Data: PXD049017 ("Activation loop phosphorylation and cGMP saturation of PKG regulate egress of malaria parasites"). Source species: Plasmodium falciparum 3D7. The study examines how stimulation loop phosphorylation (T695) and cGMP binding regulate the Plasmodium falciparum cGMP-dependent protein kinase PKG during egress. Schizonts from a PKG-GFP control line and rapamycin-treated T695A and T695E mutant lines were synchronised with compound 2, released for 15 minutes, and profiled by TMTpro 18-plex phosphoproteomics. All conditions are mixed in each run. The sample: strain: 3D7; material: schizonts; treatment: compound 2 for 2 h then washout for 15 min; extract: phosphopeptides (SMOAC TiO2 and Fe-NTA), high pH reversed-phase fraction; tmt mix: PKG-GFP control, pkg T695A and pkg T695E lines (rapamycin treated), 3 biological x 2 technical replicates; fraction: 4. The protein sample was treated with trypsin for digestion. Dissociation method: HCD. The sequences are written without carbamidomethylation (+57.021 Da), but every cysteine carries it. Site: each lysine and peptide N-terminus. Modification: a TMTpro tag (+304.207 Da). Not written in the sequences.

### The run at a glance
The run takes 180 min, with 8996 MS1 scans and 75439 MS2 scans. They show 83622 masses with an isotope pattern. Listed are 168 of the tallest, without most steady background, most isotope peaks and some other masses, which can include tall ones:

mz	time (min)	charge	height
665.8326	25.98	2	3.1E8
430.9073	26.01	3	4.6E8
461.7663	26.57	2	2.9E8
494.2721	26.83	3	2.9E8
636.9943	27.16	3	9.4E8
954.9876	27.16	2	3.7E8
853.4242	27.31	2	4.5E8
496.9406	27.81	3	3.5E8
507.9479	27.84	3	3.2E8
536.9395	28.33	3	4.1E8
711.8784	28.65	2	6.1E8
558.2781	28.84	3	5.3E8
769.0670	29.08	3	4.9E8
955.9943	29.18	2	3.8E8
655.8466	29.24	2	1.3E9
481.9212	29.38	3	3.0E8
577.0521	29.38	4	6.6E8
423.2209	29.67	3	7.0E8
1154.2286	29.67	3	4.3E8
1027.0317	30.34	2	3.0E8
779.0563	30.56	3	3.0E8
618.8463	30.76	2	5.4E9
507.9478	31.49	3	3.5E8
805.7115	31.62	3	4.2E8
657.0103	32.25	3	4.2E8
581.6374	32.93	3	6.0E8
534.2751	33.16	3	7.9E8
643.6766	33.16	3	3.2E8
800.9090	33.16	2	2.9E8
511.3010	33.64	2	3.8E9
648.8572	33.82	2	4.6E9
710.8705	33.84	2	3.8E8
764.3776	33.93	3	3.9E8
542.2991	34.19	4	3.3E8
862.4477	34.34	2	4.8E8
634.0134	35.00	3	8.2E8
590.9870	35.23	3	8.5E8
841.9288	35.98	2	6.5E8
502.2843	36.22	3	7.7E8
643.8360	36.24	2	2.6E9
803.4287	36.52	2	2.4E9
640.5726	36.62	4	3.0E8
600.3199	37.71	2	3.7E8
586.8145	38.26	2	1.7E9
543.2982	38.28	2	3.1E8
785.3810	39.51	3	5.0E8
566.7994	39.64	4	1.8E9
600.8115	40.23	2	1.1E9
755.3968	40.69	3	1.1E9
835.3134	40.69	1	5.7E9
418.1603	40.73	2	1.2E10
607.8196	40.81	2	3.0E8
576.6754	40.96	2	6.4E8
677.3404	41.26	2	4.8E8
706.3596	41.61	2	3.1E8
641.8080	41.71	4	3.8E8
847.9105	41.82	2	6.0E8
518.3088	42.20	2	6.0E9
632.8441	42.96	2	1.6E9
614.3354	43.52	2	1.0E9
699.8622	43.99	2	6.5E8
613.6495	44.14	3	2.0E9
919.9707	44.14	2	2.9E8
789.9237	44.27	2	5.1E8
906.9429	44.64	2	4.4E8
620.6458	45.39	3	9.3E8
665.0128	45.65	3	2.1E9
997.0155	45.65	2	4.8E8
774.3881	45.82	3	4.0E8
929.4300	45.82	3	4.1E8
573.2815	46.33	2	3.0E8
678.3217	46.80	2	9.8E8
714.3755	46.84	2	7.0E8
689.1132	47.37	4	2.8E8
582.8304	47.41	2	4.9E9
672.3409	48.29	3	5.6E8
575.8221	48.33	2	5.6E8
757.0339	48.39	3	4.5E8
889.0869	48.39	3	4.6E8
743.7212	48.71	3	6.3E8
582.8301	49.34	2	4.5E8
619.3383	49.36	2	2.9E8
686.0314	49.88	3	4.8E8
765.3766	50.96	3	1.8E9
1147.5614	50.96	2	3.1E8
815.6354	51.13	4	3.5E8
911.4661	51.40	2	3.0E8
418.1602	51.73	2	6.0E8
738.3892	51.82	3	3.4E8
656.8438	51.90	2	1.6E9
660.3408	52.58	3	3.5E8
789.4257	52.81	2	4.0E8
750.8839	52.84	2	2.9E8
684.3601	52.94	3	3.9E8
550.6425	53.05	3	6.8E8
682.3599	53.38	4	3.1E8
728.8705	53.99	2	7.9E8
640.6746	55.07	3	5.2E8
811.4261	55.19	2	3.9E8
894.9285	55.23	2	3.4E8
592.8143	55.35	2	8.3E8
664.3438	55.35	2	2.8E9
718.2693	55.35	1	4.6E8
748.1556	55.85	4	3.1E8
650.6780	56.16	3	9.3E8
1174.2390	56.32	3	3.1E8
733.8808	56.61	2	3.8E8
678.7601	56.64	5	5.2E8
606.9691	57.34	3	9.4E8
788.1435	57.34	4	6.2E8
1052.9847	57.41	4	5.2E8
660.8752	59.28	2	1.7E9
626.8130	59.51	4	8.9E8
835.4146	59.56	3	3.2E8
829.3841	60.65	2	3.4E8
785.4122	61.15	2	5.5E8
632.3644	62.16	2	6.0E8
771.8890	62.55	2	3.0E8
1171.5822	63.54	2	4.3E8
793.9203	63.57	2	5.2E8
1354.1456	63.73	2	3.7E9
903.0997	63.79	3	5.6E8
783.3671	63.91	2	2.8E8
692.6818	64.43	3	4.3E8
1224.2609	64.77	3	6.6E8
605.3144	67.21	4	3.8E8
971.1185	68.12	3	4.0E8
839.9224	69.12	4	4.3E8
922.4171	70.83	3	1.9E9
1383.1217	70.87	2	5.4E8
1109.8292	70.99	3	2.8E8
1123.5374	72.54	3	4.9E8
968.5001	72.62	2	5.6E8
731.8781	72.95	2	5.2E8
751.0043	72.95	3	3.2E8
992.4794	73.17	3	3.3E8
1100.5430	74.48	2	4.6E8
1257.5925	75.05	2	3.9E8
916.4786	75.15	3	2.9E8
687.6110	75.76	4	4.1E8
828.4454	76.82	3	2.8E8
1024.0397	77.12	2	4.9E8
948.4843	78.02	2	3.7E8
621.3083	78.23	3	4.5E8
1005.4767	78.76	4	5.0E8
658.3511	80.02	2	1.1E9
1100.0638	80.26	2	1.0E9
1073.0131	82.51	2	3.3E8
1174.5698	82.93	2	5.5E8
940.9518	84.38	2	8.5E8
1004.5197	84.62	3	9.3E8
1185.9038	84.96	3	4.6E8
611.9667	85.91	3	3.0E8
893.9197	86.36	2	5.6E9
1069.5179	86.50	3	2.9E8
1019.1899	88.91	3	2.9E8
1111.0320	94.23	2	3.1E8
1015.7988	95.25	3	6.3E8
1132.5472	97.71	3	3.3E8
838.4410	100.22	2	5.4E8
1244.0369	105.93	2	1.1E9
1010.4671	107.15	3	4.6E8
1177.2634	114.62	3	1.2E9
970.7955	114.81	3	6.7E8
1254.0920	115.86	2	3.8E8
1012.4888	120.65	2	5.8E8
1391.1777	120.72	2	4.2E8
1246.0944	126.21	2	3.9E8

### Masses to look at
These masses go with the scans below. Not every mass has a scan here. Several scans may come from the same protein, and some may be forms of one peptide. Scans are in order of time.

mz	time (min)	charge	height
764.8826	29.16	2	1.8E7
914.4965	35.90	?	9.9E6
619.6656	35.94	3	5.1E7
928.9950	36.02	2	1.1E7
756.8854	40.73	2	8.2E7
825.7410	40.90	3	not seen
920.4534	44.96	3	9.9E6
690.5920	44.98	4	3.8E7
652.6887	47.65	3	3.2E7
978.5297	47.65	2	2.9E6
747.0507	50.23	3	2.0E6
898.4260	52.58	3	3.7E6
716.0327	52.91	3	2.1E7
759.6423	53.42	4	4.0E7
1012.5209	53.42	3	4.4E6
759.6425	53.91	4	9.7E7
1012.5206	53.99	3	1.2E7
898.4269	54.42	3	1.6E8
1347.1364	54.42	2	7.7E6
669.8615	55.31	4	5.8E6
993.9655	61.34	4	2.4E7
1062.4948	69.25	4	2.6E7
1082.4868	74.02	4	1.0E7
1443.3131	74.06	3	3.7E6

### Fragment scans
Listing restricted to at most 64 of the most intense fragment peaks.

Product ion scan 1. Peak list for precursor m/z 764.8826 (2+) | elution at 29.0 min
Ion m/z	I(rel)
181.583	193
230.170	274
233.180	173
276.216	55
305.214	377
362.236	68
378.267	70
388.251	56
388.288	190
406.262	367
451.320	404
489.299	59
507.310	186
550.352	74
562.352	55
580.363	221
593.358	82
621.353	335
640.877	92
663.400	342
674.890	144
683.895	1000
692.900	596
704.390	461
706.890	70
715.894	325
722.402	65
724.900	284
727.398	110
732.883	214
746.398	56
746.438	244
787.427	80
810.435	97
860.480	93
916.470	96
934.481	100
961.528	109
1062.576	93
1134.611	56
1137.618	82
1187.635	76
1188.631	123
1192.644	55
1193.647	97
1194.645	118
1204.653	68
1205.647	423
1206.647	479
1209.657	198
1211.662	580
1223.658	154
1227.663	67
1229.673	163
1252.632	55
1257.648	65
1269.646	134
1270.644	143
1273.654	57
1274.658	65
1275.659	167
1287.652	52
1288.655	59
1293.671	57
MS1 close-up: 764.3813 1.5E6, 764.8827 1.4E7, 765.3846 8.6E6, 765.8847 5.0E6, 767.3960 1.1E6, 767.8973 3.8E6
Fragment ions: [(305.214, "intact tag"), (378.267, "a1"), (406.262, "b1"), (451.320, "y1"), (489.299, "b2-H2O"), (507.310, "b2"), (562.352, "y2-H2O"), (580.363, "y2"), (593.358, "a3"), (621.353, "b3"), (663.400, "y3-CH4SO"), (704.390, "b4-H3PO4"), (715.894, "precursor-H3PO4++"), (727.398, "y3"), (732.883, "precursor-CH4SO++"), (810.435, "y4-H3PO4")]
Candidate: TTNT[+79.9663]M[+15.9949]EK - high, 99%
From: Translation-enhancing factor (PF3D7_0202400, O96127)

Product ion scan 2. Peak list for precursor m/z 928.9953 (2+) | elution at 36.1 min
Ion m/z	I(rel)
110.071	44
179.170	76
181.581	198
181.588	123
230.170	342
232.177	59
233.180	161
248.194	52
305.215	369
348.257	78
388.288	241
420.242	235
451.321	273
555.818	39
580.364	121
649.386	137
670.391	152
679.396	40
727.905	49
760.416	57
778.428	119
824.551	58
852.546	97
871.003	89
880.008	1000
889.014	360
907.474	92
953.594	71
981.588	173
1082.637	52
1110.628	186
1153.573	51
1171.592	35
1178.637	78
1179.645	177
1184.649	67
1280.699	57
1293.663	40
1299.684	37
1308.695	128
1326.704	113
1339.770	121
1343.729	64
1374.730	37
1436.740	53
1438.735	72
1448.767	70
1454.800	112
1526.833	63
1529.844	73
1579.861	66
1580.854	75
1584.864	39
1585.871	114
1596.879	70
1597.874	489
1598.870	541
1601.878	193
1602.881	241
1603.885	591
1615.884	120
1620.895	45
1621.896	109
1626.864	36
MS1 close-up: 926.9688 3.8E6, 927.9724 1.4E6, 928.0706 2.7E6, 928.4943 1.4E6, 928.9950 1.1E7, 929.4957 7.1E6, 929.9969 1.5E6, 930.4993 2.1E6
Fragment ions: [(305.215, "intact tag"), (420.242, "b1"), (451.321, "y1"), (555.818, "b4++"), (580.364, "y2"), (649.386, "y3-H3PO4"), (670.391, "y6-H3PO4++"), (778.428, "y4-H3PO4"), (824.551, "a2"), (852.546, "b2"), (880.008, "precursor-H3PO4++"), (907.474, "y5-H3PO4"), (953.594, "a3"), (981.588, "b3"), (1082.637, "a4"), (1110.628, "b4"), (1179.645, "b5-H3PO4"), (1308.695, "b6-H3PO4"), (1339.770, "y6-H3PO4")]
Candidate: DKEES[+79.9663]EK - high, 99%
From: Translation-enhancing factor (PF3D7_0202400, O96127)

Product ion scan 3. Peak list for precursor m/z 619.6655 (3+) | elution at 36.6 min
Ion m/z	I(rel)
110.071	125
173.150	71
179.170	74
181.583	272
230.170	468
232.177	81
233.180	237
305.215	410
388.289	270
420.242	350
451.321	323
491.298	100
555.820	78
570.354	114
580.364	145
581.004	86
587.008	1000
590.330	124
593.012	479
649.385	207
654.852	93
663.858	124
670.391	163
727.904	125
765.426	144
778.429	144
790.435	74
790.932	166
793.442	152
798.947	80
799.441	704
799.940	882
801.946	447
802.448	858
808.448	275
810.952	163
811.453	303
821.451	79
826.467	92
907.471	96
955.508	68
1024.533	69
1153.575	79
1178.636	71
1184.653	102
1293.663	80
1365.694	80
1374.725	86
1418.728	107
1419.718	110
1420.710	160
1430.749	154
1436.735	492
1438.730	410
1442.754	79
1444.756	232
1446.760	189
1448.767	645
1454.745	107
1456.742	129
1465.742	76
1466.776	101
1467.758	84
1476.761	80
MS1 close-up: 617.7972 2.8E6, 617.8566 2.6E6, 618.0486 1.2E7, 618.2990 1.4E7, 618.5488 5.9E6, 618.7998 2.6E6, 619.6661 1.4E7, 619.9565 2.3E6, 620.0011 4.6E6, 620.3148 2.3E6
The same neutral mass as scan 2, at another charge and at about the same time. Recurring here: that scan's b1, b4++, y1 and y2.
Fragment ions: [(305.215, "intact tag"), (420.242, "b1"), (451.321, "y1"), (491.298, "b3++"), (555.820, "b4++"), (580.364, "y2"), (587.008, "precursor-H3PO4+++"), (590.330, "b5-H3PO4++"), (649.385, "y3-H3PO4"), (654.852, "b6-H3PO4++"), (670.391, "y6-H3PO4++"), (778.429, "y4-H3PO4"), (907.471, "y5-H3PO4")]
Candidate: DKEES[+79.9663]EK - high, 99%
From: Translation-enhancing factor (PF3D7_0202400, O96127)

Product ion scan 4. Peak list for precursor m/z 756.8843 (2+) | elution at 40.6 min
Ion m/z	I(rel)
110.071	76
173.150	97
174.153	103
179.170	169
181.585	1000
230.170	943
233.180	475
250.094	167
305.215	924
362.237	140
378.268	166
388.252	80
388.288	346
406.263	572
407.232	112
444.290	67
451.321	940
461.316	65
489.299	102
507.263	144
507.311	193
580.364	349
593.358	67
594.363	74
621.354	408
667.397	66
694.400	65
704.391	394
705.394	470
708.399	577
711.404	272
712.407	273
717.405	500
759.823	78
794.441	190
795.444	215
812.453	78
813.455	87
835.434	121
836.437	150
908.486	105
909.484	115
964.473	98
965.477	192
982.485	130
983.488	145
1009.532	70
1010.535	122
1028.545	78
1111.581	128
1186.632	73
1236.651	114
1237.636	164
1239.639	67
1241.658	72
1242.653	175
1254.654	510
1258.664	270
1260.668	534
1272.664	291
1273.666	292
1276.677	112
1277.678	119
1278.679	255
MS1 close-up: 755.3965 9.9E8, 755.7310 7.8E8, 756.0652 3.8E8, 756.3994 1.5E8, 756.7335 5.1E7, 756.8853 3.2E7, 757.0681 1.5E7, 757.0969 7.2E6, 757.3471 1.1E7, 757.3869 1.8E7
Against scan 1, the neutral mass is about 16.00 Da lighter. The peaks in common include that scan's b1, b2, b3, y1 and y2. Shifted by that mass: that scan's y3 to 711.404.
Fragment ions: [(305.215, "intact tag"), (378.268, "a1"), (406.263, "b1"), (451.321, "y1"), (489.299, "b2-H2O"), (507.311, "b2"), (580.364, "y2"), (593.358, "a3"), (621.354, "b3"), (704.391, "b4-H3PO4"), (711.404, "y3"), (794.441, "y4-H3PO4"), (835.434, "b5-H3PO4"), (908.486, "y5-H3PO4"), (909.484, "y5-H3PO4 13C"), (964.473, "b6-H3PO4"), (1009.532, "y6-H3PO4")]
Candidate: TTNT[+79.9663]MEK - high, 99%
From: Translation-enhancing factor (PF3D7_0202400, O96127)

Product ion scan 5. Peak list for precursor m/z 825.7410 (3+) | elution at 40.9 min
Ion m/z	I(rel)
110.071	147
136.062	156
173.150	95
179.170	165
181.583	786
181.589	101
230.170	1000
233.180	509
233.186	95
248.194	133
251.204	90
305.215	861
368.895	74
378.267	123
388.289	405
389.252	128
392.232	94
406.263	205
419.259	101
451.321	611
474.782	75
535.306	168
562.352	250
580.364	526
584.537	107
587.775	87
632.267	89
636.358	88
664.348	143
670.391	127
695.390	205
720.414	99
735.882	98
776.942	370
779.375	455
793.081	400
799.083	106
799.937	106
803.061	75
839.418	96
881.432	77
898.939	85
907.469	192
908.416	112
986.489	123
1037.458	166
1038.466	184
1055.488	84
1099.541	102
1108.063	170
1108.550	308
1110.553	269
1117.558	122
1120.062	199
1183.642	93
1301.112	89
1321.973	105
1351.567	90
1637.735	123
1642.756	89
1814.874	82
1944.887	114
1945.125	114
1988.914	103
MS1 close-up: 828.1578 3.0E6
Fragment ions: [(305.215, "intact tag"), (378.267, "a1"), (406.263, "b1"), (451.321, "y1"), (535.306, "b2"), (562.352, "y2-H2O"), (580.364, "y2"), (636.358, "a3"), (664.348, "b3"), (670.391, "y6-H3PO4++"), (695.390, "y3"), (779.375, "b4"), (839.418, "y8-H2O++"), (898.939, "b10-H3PO4++"), (907.469, "y5-H3PO4"), (908.416, "b5"), (1037.458, "b6"), (1038.466, "b6 13C")]
Candidate: TEEDEEKT[+79.9663]EDEK via the M+1 peak - high, 99%
From: Translation-enhancing factor (PF3D7_0202400, O96127)

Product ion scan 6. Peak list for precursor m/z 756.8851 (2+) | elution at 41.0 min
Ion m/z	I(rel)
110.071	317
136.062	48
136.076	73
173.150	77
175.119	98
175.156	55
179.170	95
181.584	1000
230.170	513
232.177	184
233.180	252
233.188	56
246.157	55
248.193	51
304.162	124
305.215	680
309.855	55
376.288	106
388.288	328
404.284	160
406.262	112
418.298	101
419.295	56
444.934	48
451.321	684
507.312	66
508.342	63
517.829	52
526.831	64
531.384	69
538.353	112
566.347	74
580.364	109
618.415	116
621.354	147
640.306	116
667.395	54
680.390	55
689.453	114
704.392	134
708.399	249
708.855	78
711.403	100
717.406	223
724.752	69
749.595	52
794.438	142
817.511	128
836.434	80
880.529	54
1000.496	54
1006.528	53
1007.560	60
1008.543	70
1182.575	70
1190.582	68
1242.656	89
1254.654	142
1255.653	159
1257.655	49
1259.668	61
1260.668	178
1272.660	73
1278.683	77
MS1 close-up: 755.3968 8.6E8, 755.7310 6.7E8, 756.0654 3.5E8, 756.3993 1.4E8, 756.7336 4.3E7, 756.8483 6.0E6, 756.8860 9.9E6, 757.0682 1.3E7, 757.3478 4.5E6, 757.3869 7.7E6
The same precursor as scan 4 and at about the same time. Shared peaks include scan 4's b1, b2, b3, y1, y2 and y3.
Fragment ions: [(305.215, "intact tag"), (406.262, "b1"), (451.321, "y1"), (507.312, "b2"), (580.364, "y2"), (621.354, "b3"), (704.392, "b4-H3PO4"), (711.403, "y3"), (794.438, "y4-H3PO4")]
Candidate: TTNT[+79.9663]MEK - high, 99%
From: Translation-enhancing factor (PF3D7_0202400, O96127)

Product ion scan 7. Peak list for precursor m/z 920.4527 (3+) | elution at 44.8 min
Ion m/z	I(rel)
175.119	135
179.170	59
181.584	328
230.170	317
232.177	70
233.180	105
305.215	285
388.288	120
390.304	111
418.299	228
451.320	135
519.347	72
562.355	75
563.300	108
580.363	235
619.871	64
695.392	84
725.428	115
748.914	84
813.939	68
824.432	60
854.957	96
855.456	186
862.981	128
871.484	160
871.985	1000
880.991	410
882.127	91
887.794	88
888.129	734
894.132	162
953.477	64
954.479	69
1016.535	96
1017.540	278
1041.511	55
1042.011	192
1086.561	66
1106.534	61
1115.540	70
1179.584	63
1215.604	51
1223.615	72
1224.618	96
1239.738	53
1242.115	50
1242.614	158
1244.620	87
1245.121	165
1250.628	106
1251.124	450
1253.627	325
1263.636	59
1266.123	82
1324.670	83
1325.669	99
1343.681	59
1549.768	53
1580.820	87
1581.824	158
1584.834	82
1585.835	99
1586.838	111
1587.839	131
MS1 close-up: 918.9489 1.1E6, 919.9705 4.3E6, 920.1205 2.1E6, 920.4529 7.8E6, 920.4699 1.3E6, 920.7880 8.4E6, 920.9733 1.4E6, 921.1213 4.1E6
Fragment ions: [(305.215, "intact tag"), (451.320, "y1"), (562.355, "b4++"), (580.363, "y2"), (619.871, "b5++"), (695.392, "y3"), (748.914, "b7++"), (824.432, "y4"), (854.957, "b9-H3PO4++"), (855.456, "b9-H3PO4++ 13C"), (887.794, "precursor-H3PO4+++"), (953.477, "y5"), (954.479, "y5 13C"), (1041.511, "b12-H3PO4++")]
Candidate: KTERDEEET[+79.9663]EEDEK - fairly high, 90%
From: Translation-enhancing factor (PF3D7_0202400, O96127)

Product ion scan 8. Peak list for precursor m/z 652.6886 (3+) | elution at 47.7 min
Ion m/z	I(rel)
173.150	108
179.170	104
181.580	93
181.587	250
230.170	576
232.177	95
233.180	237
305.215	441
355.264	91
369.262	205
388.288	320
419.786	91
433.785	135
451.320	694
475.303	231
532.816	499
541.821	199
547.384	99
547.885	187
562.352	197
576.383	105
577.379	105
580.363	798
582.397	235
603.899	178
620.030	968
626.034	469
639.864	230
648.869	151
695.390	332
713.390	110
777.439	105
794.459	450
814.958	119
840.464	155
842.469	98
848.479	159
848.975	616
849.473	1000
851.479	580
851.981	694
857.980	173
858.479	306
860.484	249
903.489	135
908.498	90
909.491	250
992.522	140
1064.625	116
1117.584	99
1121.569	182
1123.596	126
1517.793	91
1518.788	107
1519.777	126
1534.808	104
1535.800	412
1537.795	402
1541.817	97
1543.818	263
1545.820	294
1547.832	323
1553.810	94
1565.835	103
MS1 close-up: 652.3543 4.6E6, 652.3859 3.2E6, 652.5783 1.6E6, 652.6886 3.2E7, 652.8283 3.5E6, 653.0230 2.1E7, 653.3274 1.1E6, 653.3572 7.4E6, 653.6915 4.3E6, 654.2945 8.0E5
Fragment ions: [(305.215, "intact tag"), (369.262, "b1++"), (433.785, "b2++"), (451.320, "y1"), (475.303, "b3-H3PO4++"), (532.816, "b4-H3PO4++"), (562.352, "y2-H2O"), (580.363, "y2"), (620.030, "precursor-H3PO4+++"), (639.864, "b6-H3PO4++"), (695.390, "y3"), (777.439, "y4-NH3"), (794.459, "y4"), (909.491, "y5"), (992.522, "y6-H3PO4"), (1064.625, "b4-H3PO4"), (1121.569, "y7-H3PO4")]
Candidate: KET[+79.9663]DVDEK - high, 99%
From: Translation-enhancing factor (PF3D7_0202400, O96127)

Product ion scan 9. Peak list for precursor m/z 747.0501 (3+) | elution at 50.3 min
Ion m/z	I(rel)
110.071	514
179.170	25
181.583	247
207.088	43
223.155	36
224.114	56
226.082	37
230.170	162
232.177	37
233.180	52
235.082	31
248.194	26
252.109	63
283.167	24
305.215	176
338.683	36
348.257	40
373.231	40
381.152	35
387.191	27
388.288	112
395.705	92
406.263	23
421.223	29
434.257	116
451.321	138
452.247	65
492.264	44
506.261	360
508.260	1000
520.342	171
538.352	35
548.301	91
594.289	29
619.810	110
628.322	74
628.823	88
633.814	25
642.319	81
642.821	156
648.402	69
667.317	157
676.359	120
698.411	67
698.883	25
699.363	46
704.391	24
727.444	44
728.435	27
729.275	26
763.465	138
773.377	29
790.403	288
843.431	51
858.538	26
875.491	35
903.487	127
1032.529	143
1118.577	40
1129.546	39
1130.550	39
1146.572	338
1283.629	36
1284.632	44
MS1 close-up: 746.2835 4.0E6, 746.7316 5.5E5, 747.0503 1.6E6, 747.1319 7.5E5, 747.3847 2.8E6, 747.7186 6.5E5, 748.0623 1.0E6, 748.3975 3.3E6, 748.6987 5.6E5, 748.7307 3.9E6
Fragment ions: [(110.071, "imm. H"), (305.215, "intact tag"), (373.231, "y4-H3PO4++"), (381.152, "int(ENH)"), (406.263, "a1"), (434.257, "b1"), (451.321, "y1"), (520.342, "y2-H3PO4"), (548.301, "b2"), (642.319, "b8++"), (648.402, "y3-H3PO4"), (676.359, "b3"), (773.377, "b4-NH3"), (790.403, "b4"), (843.431, "y4"), (858.538, "y5-H3PO4"), (875.491, "a5"), (903.487, "b5"), (1032.529, "b6"), (1118.577, "a7"), (1129.546, "b7-NH3"), (1130.550, "b7-NH3 13C"), (1146.572, "b7"), (1283.629, "b8"), (1284.632, "b8 13C")]
Candidate: ENQNIENHIPQS[+79.9663]K - high, 99%
From: Translation-enhancing factor (PF3D7_0202400, O96127)

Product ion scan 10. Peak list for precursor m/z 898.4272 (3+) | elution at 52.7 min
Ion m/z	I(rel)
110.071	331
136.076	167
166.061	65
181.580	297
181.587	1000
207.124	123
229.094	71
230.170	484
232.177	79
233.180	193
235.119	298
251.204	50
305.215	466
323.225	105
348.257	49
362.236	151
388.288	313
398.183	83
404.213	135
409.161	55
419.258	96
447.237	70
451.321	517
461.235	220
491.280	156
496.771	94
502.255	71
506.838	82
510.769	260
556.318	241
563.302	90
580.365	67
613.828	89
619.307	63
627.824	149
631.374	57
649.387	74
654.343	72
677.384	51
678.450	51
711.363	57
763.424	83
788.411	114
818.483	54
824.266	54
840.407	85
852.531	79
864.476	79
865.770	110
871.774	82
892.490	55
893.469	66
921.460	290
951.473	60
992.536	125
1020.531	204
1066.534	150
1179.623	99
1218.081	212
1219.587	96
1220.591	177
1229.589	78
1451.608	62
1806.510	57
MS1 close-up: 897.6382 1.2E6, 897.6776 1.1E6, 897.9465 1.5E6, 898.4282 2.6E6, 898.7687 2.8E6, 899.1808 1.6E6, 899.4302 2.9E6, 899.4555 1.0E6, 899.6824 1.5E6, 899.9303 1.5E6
Fragment ions: [(136.076, "imm. Y"), (305.215, "intact tag"), (362.236, "b1"), (451.321, "y1"), (491.280, "b2"), (506.838, "y3++"), (580.365, "y2"), (654.343, "b3"), (711.363, "b4"), (840.407, "b5"), (865.770, "precursor-H3PO4+++")]
Candidate: GEYGEGT[+79.9663]DDEEDKEK - high, 99%
From: Translation-enhancing factor (PF3D7_0202400, O96127)

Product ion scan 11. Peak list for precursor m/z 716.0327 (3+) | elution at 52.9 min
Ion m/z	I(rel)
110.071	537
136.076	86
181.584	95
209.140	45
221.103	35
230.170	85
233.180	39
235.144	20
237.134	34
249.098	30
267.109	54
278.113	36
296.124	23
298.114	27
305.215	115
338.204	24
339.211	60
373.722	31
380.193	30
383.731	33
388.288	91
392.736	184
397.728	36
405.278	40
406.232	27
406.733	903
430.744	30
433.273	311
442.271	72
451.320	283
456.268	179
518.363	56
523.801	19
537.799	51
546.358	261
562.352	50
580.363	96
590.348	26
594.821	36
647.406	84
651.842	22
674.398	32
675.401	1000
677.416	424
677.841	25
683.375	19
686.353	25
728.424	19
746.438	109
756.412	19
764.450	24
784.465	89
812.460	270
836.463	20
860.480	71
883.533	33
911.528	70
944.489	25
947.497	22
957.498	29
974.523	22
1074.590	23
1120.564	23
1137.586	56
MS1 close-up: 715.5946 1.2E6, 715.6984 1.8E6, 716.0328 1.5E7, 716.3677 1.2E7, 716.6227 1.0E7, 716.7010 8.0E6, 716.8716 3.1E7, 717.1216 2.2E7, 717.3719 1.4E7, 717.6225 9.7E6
Fragment ions: [(110.071, "imm. H"), (136.076, "imm. Y"), (209.140, "int(HV-CO)"), (237.134, "int(HV)"), (249.098, "int(EH-H2O)"), (267.109, "int(EH)"), (278.113, "int(YN)"), (305.215, "intact tag"), (339.211, "y3++"), (373.722, "y4-H3PO4++"), (380.193, "int(IEH)"), (397.728, "b4-H2O++"), (405.278, "a1"), (406.733, "b4++"), (430.744, "y5-H3PO4++"), (433.273, "b1"), (451.320, "y1"), (456.268, "b5++"), (518.363, "a2"), (537.799, "b6++"), (546.358, "b2"), (562.352, "y2-H2O"), (580.363, "y2"), (594.821, "b7++"), (647.406, "a3"), (651.842, "b8++"), (675.401, "b3"), (677.416, "y3"), (683.375, "precursor-H3PO4+++"), (686.353, "b9-H3PO4++"), (746.438, "y4-H3PO4"), (784.465, "a4"), (812.460, "b4"), (860.480, "y5-H3PO4"), (883.533, "a5"), (911.528, "b5"), (974.523, "y6-H3PO4"), (1074.590, "b6"), (1137.586, "y7-H3PO4")]
Candidate: QIEHVYNNS[+79.9663]PEK - high, 99%
From: Translation-enhancing factor (PF3D7_0202400, O96127)

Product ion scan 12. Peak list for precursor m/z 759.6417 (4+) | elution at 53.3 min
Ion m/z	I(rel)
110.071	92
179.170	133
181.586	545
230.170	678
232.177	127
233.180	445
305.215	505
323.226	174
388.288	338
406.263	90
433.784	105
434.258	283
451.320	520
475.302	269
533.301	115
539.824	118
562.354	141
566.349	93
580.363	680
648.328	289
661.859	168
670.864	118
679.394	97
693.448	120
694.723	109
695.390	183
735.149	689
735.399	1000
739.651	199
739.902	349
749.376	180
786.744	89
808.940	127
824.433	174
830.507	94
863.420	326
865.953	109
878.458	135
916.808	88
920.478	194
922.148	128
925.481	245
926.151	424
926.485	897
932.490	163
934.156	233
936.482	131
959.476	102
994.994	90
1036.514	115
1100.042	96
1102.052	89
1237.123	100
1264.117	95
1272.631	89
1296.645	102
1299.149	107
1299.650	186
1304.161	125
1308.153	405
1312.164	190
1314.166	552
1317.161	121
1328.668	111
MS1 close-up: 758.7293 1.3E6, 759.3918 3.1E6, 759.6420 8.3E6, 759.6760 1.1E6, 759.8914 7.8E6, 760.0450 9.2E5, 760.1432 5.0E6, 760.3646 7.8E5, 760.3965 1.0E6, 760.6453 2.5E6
Fragment ions: [(305.215, "intact tag"), (406.263, "a1"), (433.784, "b2++"), (434.258, "b1"), (451.320, "y1"), (475.302, "b3-H3PO4++"), (539.824, "b4-H3PO4++"), (562.354, "y2-H2O"), (580.363, "y2"), (661.859, "b6-H3PO4++"), (679.394, "y6++"), (695.390, "y3"), (735.149, "precursor-H3PO4++++"), (735.399, "y7-NH3++"), (824.433, "y4"), (865.953, "y9++"), (925.481, "y5"), (994.994, "y11++"), (1036.514, "y12-H3PO4++")]
Candidate: EKT[+79.9663]EEDEEKTEDEK - high, 99%
From: Translation-enhancing factor (PF3D7_0202400, O96127)

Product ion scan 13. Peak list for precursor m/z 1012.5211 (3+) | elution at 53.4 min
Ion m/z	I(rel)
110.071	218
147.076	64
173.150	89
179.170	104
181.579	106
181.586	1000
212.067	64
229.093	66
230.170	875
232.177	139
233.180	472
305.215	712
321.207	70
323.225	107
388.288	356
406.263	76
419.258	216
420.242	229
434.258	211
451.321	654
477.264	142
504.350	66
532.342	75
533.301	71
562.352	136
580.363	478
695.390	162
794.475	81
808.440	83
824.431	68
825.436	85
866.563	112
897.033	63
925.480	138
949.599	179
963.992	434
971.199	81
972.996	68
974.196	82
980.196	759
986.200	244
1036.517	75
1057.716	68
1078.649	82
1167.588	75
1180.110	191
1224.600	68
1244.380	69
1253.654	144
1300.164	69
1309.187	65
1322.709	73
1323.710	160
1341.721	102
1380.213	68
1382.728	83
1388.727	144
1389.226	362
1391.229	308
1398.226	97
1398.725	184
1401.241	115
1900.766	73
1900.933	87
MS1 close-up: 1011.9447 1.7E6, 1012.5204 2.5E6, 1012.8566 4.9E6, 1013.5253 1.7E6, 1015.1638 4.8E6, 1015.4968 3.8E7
Same neutral mass as scan 12, in a different charge state and at about the same time. Recurring here: scan 12's b1, y1, y2, y3, y4 and y5.
Fragment ions: [(305.215, "intact tag"), (406.263, "a1"), (434.258, "b1"), (451.321, "y1"), (562.352, "y2-H2O"), (580.363, "y2"), (695.390, "y3"), (808.440, "y8++"), (824.431, "y4"), (866.563, "b2"), (925.480, "y5"), (949.599, "b3-H3PO4"), (1036.517, "y12-H3PO4++"), (1078.649, "b4-H3PO4"), (1322.709, "b6-H3PO4")]
Candidate: EKT[+79.9663]EEDEEKTEDEK - high, 99%
From: Translation-enhancing factor (PF3D7_0202400, O96127)

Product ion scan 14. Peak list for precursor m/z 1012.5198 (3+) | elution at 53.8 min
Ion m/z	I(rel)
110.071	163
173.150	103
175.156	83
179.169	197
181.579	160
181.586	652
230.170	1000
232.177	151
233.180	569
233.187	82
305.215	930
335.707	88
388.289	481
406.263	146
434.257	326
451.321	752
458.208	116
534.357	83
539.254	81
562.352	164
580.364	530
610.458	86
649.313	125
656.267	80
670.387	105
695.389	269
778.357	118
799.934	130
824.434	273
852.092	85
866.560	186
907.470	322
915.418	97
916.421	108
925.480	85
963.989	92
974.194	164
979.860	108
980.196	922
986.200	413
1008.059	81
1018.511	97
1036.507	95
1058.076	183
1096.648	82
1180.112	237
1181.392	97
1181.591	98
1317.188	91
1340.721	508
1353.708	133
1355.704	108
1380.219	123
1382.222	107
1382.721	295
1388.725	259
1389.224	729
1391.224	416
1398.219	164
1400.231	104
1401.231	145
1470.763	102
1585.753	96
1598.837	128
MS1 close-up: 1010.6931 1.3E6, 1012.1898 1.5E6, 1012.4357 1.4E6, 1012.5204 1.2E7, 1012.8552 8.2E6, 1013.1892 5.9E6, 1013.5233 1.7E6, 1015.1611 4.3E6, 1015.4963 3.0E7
The same neutral mass as scan 12, at another charge. A modification may sit on another residue here, which would move the fragments between the two sites. Recurring here: that scan's b1, y1, y2, y3 and y4.
Fragment ions: [(305.215, "intact tag"), (406.263, "a1"), (434.257, "b1"), (451.321, "y1"), (562.352, "y2-H2O"), (580.364, "y2"), (670.387, "y6-H3PO4++"), (695.389, "y3"), (824.434, "y4"), (866.560, "b2"), (907.470, "y5-H3PO4"), (979.860, "precursor-H3PO4+++"), (1036.507, "y12-H3PO4++"), (1096.648, "b4"), (1340.721, "b6")]
Candidate: EKTEEDEEKT[+79.9663]EDEK - high, 99%
From: Translation-enhancing factor (PF3D7_0202400, O96127)

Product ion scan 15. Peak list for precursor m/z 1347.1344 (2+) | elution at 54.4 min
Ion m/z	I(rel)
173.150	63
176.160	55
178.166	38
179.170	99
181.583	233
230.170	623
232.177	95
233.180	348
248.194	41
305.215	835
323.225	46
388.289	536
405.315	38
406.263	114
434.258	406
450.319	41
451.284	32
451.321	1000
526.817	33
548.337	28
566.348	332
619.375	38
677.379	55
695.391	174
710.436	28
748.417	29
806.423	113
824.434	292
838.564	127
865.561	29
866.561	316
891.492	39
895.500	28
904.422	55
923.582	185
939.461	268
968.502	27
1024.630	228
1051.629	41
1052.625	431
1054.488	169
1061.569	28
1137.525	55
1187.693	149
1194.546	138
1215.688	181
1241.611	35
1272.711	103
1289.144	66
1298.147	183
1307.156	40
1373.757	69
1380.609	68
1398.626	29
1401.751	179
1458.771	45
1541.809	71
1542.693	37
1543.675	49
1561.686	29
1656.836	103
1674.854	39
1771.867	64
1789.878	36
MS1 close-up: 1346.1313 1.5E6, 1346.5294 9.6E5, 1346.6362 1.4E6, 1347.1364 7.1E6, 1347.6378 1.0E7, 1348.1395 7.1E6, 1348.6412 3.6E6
Fragment ions: [(305.215, "intact tag"), (406.263, "a1"), (434.258, "b1"), (451.321, "y1"), (548.337, "y2-H2O"), (566.348, "y2"), (619.375, "int(KGE)"), (677.379, "y3-H2O"), (695.391, "y3"), (806.423, "y4-H2O"), (824.434, "y4"), (838.564, "a2"), (866.561, "b2"), (923.582, "b3"), (939.461, "y5"), (1024.630, "a4"), (1052.625, "b4"), (1054.488, "y6"), (1137.525, "y7-H3PO4"), (1187.693, "a5"), (1194.546, "y8-H3PO4"), (1215.688, "b5"), (1272.711, "b6"), (1298.147, "precursor-H3PO4++"), (1373.757, "a7"), (1380.609, "y10-H3PO4"), (1401.751, "b7"), (1458.771, "b8"), (1541.809, "b9-H3PO4"), (1543.675, "y11-H3PO4"), (1656.836, "b10-H3PO4"), (1771.867, "b11-H3PO4")]
Candidate: EKGEYGEGT[+79.9663]DDEEDK - high, 99%
From: Translation-enhancing factor (PF3D7_0202400, O96127)

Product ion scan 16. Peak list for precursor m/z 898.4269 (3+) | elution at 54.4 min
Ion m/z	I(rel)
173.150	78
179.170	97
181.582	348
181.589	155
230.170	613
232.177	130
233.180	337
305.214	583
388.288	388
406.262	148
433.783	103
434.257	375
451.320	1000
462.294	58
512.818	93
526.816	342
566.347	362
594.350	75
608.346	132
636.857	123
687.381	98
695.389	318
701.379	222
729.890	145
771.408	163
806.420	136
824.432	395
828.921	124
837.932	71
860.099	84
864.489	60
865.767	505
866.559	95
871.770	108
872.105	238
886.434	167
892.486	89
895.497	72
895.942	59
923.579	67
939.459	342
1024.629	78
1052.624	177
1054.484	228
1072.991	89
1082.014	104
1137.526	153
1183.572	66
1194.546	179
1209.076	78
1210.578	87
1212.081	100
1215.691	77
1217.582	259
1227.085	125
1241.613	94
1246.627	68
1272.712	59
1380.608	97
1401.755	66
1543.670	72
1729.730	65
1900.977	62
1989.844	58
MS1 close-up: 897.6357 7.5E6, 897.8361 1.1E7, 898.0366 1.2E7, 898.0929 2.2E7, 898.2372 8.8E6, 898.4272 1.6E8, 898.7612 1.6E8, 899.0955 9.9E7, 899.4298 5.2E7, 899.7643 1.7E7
Same neutral mass as scan 15, in a different charge state and at about the same time. Recurring here: that scan's b6, b7, y1, y2, y3, y4, y5 and y6.
Fragment ions: [(305.214, "intact tag"), (406.262, "a1"), (433.783, "b2++"), (434.257, "b1"), (451.320, "y1"), (462.294, "b3++"), (526.816, "b4++"), (566.347, "y2"), (608.346, "b5++"), (636.857, "b6++"), (695.389, "y3"), (701.379, "b7++"), (729.890, "b8++"), (771.408, "b9-H3PO4++"), (806.420, "y4-H2O"), (824.432, "y4"), (828.921, "b10-H3PO4++"), (865.767, "precursor-H3PO4+++"), (866.559, "b2"), (886.434, "b11-H3PO4++"), (923.579, "b3"), (939.459, "y5"), (1024.629, "a4"), (1052.624, "b4"), (1054.484, "y6"), (1072.991, "b14-H3PO4++"), (1137.526, "y7-H3PO4"), (1194.546, "y8-H3PO4"), (1215.691, "b5"), (1272.712, "b6"), (1380.608, "y10-H3PO4"), (1401.755, "b7"), (1543.670, "y11-H3PO4"), (1729.730, "y13-H3PO4")]
Candidate: EKGEYGEGT[+79.9663]DDEEDK - high, 99%
From: Translation-enhancing factor (PF3D7_0202400, O96127)

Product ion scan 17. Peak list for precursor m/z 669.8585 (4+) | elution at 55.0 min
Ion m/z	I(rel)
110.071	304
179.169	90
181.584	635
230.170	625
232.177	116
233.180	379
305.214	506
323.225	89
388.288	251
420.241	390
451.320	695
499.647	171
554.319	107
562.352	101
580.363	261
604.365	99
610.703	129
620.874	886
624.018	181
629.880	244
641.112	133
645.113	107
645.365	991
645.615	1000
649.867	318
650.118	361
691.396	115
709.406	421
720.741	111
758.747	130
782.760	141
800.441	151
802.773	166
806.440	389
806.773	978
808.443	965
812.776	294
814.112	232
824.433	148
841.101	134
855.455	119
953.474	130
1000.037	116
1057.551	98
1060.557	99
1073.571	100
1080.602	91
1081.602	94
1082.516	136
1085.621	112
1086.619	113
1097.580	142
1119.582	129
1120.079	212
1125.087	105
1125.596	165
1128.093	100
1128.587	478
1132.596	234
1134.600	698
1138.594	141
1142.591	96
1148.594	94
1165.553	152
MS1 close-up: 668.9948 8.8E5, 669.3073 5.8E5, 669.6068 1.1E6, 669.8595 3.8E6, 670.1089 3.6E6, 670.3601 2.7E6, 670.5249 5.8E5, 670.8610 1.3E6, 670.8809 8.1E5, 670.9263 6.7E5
Fragment ions: [(305.214, "intact tag"), (420.241, "b1"), (451.320, "y1"), (562.352, "y2-H2O"), (580.363, "y2"), (645.365, "precursor-H3PO4++++"), (645.615, "precursor-H3PO4++++ 13C"), (691.396, "y3-H2O"), (709.406, "y3"), (824.433, "y4"), (953.474, "y5"), (1000.037, "b9-H3PO4++"), (1082.516, "y6"), (1120.079, "y10-H2O++"), (1165.553, "y7-H3PO4")]
Candidate: DKEKT[+79.9663]EEDEEK - high, 99%
From: Translation-enhancing factor (PF3D7_0202400, O96127)

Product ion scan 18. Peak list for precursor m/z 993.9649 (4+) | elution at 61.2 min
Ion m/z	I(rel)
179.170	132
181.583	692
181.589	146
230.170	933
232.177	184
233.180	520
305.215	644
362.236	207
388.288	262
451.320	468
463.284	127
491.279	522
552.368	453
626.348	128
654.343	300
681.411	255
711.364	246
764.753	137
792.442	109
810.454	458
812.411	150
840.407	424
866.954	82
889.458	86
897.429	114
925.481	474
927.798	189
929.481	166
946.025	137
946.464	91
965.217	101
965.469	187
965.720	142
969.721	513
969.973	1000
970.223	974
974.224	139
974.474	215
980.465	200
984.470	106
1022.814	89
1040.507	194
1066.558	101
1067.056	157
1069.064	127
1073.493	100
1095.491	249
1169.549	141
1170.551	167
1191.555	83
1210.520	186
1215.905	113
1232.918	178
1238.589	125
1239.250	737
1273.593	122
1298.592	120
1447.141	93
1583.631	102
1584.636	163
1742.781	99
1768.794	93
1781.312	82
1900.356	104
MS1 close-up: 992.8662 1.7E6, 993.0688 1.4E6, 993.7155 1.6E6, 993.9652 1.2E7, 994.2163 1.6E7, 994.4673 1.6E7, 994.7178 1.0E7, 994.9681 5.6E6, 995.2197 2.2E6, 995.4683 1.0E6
Against scan 10, the neutral mass is about 1279.57 Da heavier. Recurring here: that scan's b1, b2, b3, b4, b5 and y1.
Fragment ions: [(305.215, "intact tag"), (362.236, "b1"), (451.320, "y1"), (463.284, "a2"), (491.279, "b2"), (552.368, "y2"), (626.348, "a3"), (654.343, "b3"), (681.411, "y3"), (711.364, "b4"), (764.753, "y11+++"), (792.442, "y4-H2O"), (810.454, "y4"), (812.411, "a5"), (840.407, "b5"), (897.429, "b6"), (925.481, "y5"), (980.465, "b7-H3PO4"), (1040.507, "y6"), (1095.491, "b8-H3PO4"), (1169.549, "y7"), (1170.551, "y7 13C"), (1210.520, "b9-H3PO4"), (1298.592, "y8"), (1583.631, "b12-H3PO4"), (1584.636, "b12-H3PO4 13C")]
Candidate: GEYGEGT[+79.9663]DDEEDKEKEEDDEETK - high, 99%
From: Translation-enhancing factor (PF3D7_0202400, O96127)

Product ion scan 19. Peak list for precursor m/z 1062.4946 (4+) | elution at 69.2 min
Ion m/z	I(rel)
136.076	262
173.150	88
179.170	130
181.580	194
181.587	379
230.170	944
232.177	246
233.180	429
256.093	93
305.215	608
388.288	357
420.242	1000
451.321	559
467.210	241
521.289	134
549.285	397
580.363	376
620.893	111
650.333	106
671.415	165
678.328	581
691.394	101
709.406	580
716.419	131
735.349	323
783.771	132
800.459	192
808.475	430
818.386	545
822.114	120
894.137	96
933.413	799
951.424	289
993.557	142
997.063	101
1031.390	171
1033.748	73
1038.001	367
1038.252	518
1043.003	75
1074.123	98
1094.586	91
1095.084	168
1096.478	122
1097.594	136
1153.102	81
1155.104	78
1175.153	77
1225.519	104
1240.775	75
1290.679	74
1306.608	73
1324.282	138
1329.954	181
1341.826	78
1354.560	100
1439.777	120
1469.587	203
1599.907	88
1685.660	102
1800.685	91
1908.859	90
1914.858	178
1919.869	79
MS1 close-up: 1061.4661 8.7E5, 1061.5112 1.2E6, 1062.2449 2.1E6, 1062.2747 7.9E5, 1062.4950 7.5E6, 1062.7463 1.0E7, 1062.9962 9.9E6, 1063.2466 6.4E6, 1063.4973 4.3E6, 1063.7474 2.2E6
Fragment ions: [(136.076, "imm. Y"), (305.215, "intact tag"), (420.242, "b1"), (451.321, "y1"), (521.289, "a2"), (549.285, "b2"), (580.363, "y2"), (620.893, "y5++"), (650.333, "a3"), (671.415, "y6++"), (678.328, "b3"), (691.394, "y3-H2O"), (709.406, "y3"), (716.419, "y10+++"), (735.349, "b4"), (783.771, "y12+++"), (800.459, "y8++"), (808.475, "y4"), (818.386, "b5-H3PO4"), (822.114, "y13+++"), (894.137, "y15+++"), (933.413, "b6-H3PO4"), (1031.390, "b6"), (1038.001, "precursor-H3PO4++++"), (1038.252, "precursor-H3PO4++++ 13C"), (1074.123, "y10++"), (1096.478, "b7-H3PO4"), (1175.153, "y12++"), (1225.519, "b8-H3PO4"), (1240.775, "y5"), (1341.826, "y6"), (1354.560, "b9-H3PO4"), (1469.587, "b10-H3PO4"), (1599.907, "y8"), (1685.660, "b12-H3PO4"), (1800.685, "b13-H3PO4")]
Candidate: DEEGT[+79.9663]DYEEDTDDSDKDEETKVEEK - high, 99%
From: Translation-enhancing factor (PF3D7_0202400, O96127)

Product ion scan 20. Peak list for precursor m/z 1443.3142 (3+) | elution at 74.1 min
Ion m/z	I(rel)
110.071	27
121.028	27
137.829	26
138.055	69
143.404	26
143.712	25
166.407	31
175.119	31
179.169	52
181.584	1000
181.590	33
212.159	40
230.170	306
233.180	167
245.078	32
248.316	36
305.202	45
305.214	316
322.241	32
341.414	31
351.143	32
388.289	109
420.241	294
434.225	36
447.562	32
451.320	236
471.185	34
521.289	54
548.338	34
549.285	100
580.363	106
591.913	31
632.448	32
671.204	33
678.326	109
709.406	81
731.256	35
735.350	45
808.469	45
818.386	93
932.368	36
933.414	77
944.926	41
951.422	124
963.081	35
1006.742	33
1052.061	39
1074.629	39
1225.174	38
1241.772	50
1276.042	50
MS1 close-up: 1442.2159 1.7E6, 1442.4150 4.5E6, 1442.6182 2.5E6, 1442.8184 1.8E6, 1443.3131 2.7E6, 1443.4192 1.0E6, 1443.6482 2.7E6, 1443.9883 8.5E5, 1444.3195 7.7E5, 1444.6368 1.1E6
Fragment ions: [(305.214, "intact tag"), (420.241, "b1"), (451.320, "y1"), (521.289, "a2"), (549.285, "b2"), (580.363, "y2"), (678.326, "b3"), (709.406, "y3"), (735.350, "b4"), (808.469, "y4"), (818.386, "b5-H2O"), (933.414, "b6-H2O"), (951.422, "b6")]
Candidate: DEEGTDYEEDT[+79.9663]DDS[+79.9663]DKDEETKVEEK via the M+1 peak - very low, 25%; else DEEGTDYEEDTDDS[+79.9663]DKDEET[+79.9663]KVEEK via the M+1 peak - very low, 20%; else DEEGTDYEEDT[+79.9663]DDSDKDEET[+79.9663]KVEEK via the M+1 peak - very low, 15%; else DEEGTDY[+79.9663]EEDTDDS[+79.9663]DKDEETKVEEK via the M+1 peak - very low, 10%
The site of the modification is ambiguous.
From: Translation-enhancing factor (PF3D7_0202400, O96127), if the peptide is right

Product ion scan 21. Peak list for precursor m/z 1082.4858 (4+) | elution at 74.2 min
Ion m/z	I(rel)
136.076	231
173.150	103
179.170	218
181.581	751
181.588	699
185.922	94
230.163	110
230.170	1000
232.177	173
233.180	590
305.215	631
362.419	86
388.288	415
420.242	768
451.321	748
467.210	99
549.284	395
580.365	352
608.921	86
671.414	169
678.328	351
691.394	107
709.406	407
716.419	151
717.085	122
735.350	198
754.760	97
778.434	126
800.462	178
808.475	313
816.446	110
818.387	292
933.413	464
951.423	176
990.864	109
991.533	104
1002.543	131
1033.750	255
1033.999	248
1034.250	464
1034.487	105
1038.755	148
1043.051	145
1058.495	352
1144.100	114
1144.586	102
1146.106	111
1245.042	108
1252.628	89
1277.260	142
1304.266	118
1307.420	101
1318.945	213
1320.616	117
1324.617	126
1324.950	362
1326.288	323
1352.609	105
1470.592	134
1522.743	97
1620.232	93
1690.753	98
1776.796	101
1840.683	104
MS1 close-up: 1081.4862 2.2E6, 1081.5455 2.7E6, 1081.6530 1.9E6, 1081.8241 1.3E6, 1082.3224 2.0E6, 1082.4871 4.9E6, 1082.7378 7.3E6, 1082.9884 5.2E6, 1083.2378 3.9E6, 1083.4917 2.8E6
Fragment ions: [(136.076, "imm. Y"), (305.215, "intact tag"), (420.242, "b1"), (451.321, "y1"), (549.284, "b2"), (580.365, "y2"), (671.414, "y6++"), (678.328, "b3"), (691.394, "y3-H2O"), (709.406, "y3"), (716.419, "y10+++"), (735.350, "b4"), (754.760, "y11+++"), (800.462, "y8++"), (808.475, "y4"), (818.387, "b5-H2O"), (933.413, "b6-H2O"), (951.423, "b6")]
Candidate: DEEGTDYEEDT[+79.9663]DDS[+79.9663]DKDEETKVEEK - very low, 25%; else DEEGTDY[+79.9663]EEDTDDS[+79.9663]DKDEETKVEEK - very low, 25%; else DEEGT[+79.9663]DYEEDTDDS[+79.9663]DKDEETKVEEK - very low, 15%; else DEEGTDY[+79.9663]EEDT[+79.9663]DDSDKDEETKVEEK - very low, 15%
The site of the modification is ambiguous.
From: Translation-enhancing factor (PF3D7_0202400, O96127)

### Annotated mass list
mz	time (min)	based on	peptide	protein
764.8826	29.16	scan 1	TTNT[+79.9663]M[+15.9949]EK	Translation-enhancing factor (O96127)
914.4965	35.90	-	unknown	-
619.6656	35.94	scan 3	DKEES[+79.9663]EK	Translation-enhancing factor (O96127)
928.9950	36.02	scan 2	DKEES[+79.9663]EK	Translation-enhancing factor (O96127)
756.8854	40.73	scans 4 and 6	TTNT[+79.9663]MEK	Translation-enhancing factor (O96127)
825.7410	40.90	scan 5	TEEDEEKT[+79.9663]EDEK via the M+1 peak	Translation-enhancing factor (O96127)
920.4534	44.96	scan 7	KTERDEEET[+79.9663]EEDEK	Translation-enhancing factor (O96127)
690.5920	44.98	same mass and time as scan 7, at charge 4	KTERDEEET[+79.9663]EEDEK	Translation-enhancing factor (O96127)
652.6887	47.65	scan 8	KET[+79.9663]DVDEK	Translation-enhancing factor (O96127)
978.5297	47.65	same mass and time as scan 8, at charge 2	KET[+79.9663]DVDEK	Translation-enhancing factor (O96127)
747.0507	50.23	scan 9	ENQNIENHIPQS[+79.9663]K	Translation-enhancing factor (O96127)
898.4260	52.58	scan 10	GEYGEGT[+79.9663]DDEEDKEK	Translation-enhancing factor (O96127)
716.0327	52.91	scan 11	QIEHVYNNS[+79.9663]PEK	Translation-enhancing factor (O96127)
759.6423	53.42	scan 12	EKT[+79.9663]EEDEEKTEDEK	Translation-enhancing factor (O96127)
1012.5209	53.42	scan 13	EKT[+79.9663]EEDEEKTEDEK	Translation-enhancing factor (O96127)
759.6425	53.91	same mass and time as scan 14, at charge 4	EKTEEDEEKT[+79.9663]EDEK	Translation-enhancing factor (O96127)
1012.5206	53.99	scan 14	EKTEEDEEKT[+79.9663]EDEK	Translation-enhancing factor (O96127)
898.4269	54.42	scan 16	EKGEYGEGT[+79.9663]DDEEDK	Translation-enhancing factor (O96127)
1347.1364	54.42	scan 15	EKGEYGEGT[+79.9663]DDEEDK	Translation-enhancing factor (O96127)
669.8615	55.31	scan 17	DKEKT[+79.9663]EEDEEK	Translation-enhancing factor (O96127)
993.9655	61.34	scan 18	GEYGEGT[+79.9663]DDEEDKEKEEDDEETK	Translation-enhancing factor (O96127)
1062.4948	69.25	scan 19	DEEGT[+79.9663]DYEEDTDDSDKDEETKVEEK	Translation-enhancing factor (O96127)
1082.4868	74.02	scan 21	DEEGTDYEEDT[+79.9663]DDS[+79.9663]DKDEETKVEEK (site uncertain)	Translation-enhancing factor (O96127)
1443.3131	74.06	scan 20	DEEGTDYEEDT[+79.9663]DDS[+79.9663]DKDEETKVEEK via the M+1 peak (only a guess)	Translation-enhancing factor (O96127), if the peptide is right

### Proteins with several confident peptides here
- Scans 1, 2, 3, 4, 5, 6, 7, 8, 9, 10, 11, 12, 13, 14, 15, 16, 17, 18, 19 and 21: 13 peptides of Translation-enhancing factor (PF3D7_0202400, O96127). These scans cover residues 256-262, 286-298, 438-444, 466-481, 488-495, 497-521, 530-568 and 930-941 of its 1192 residues. Scan 20 may belong here too.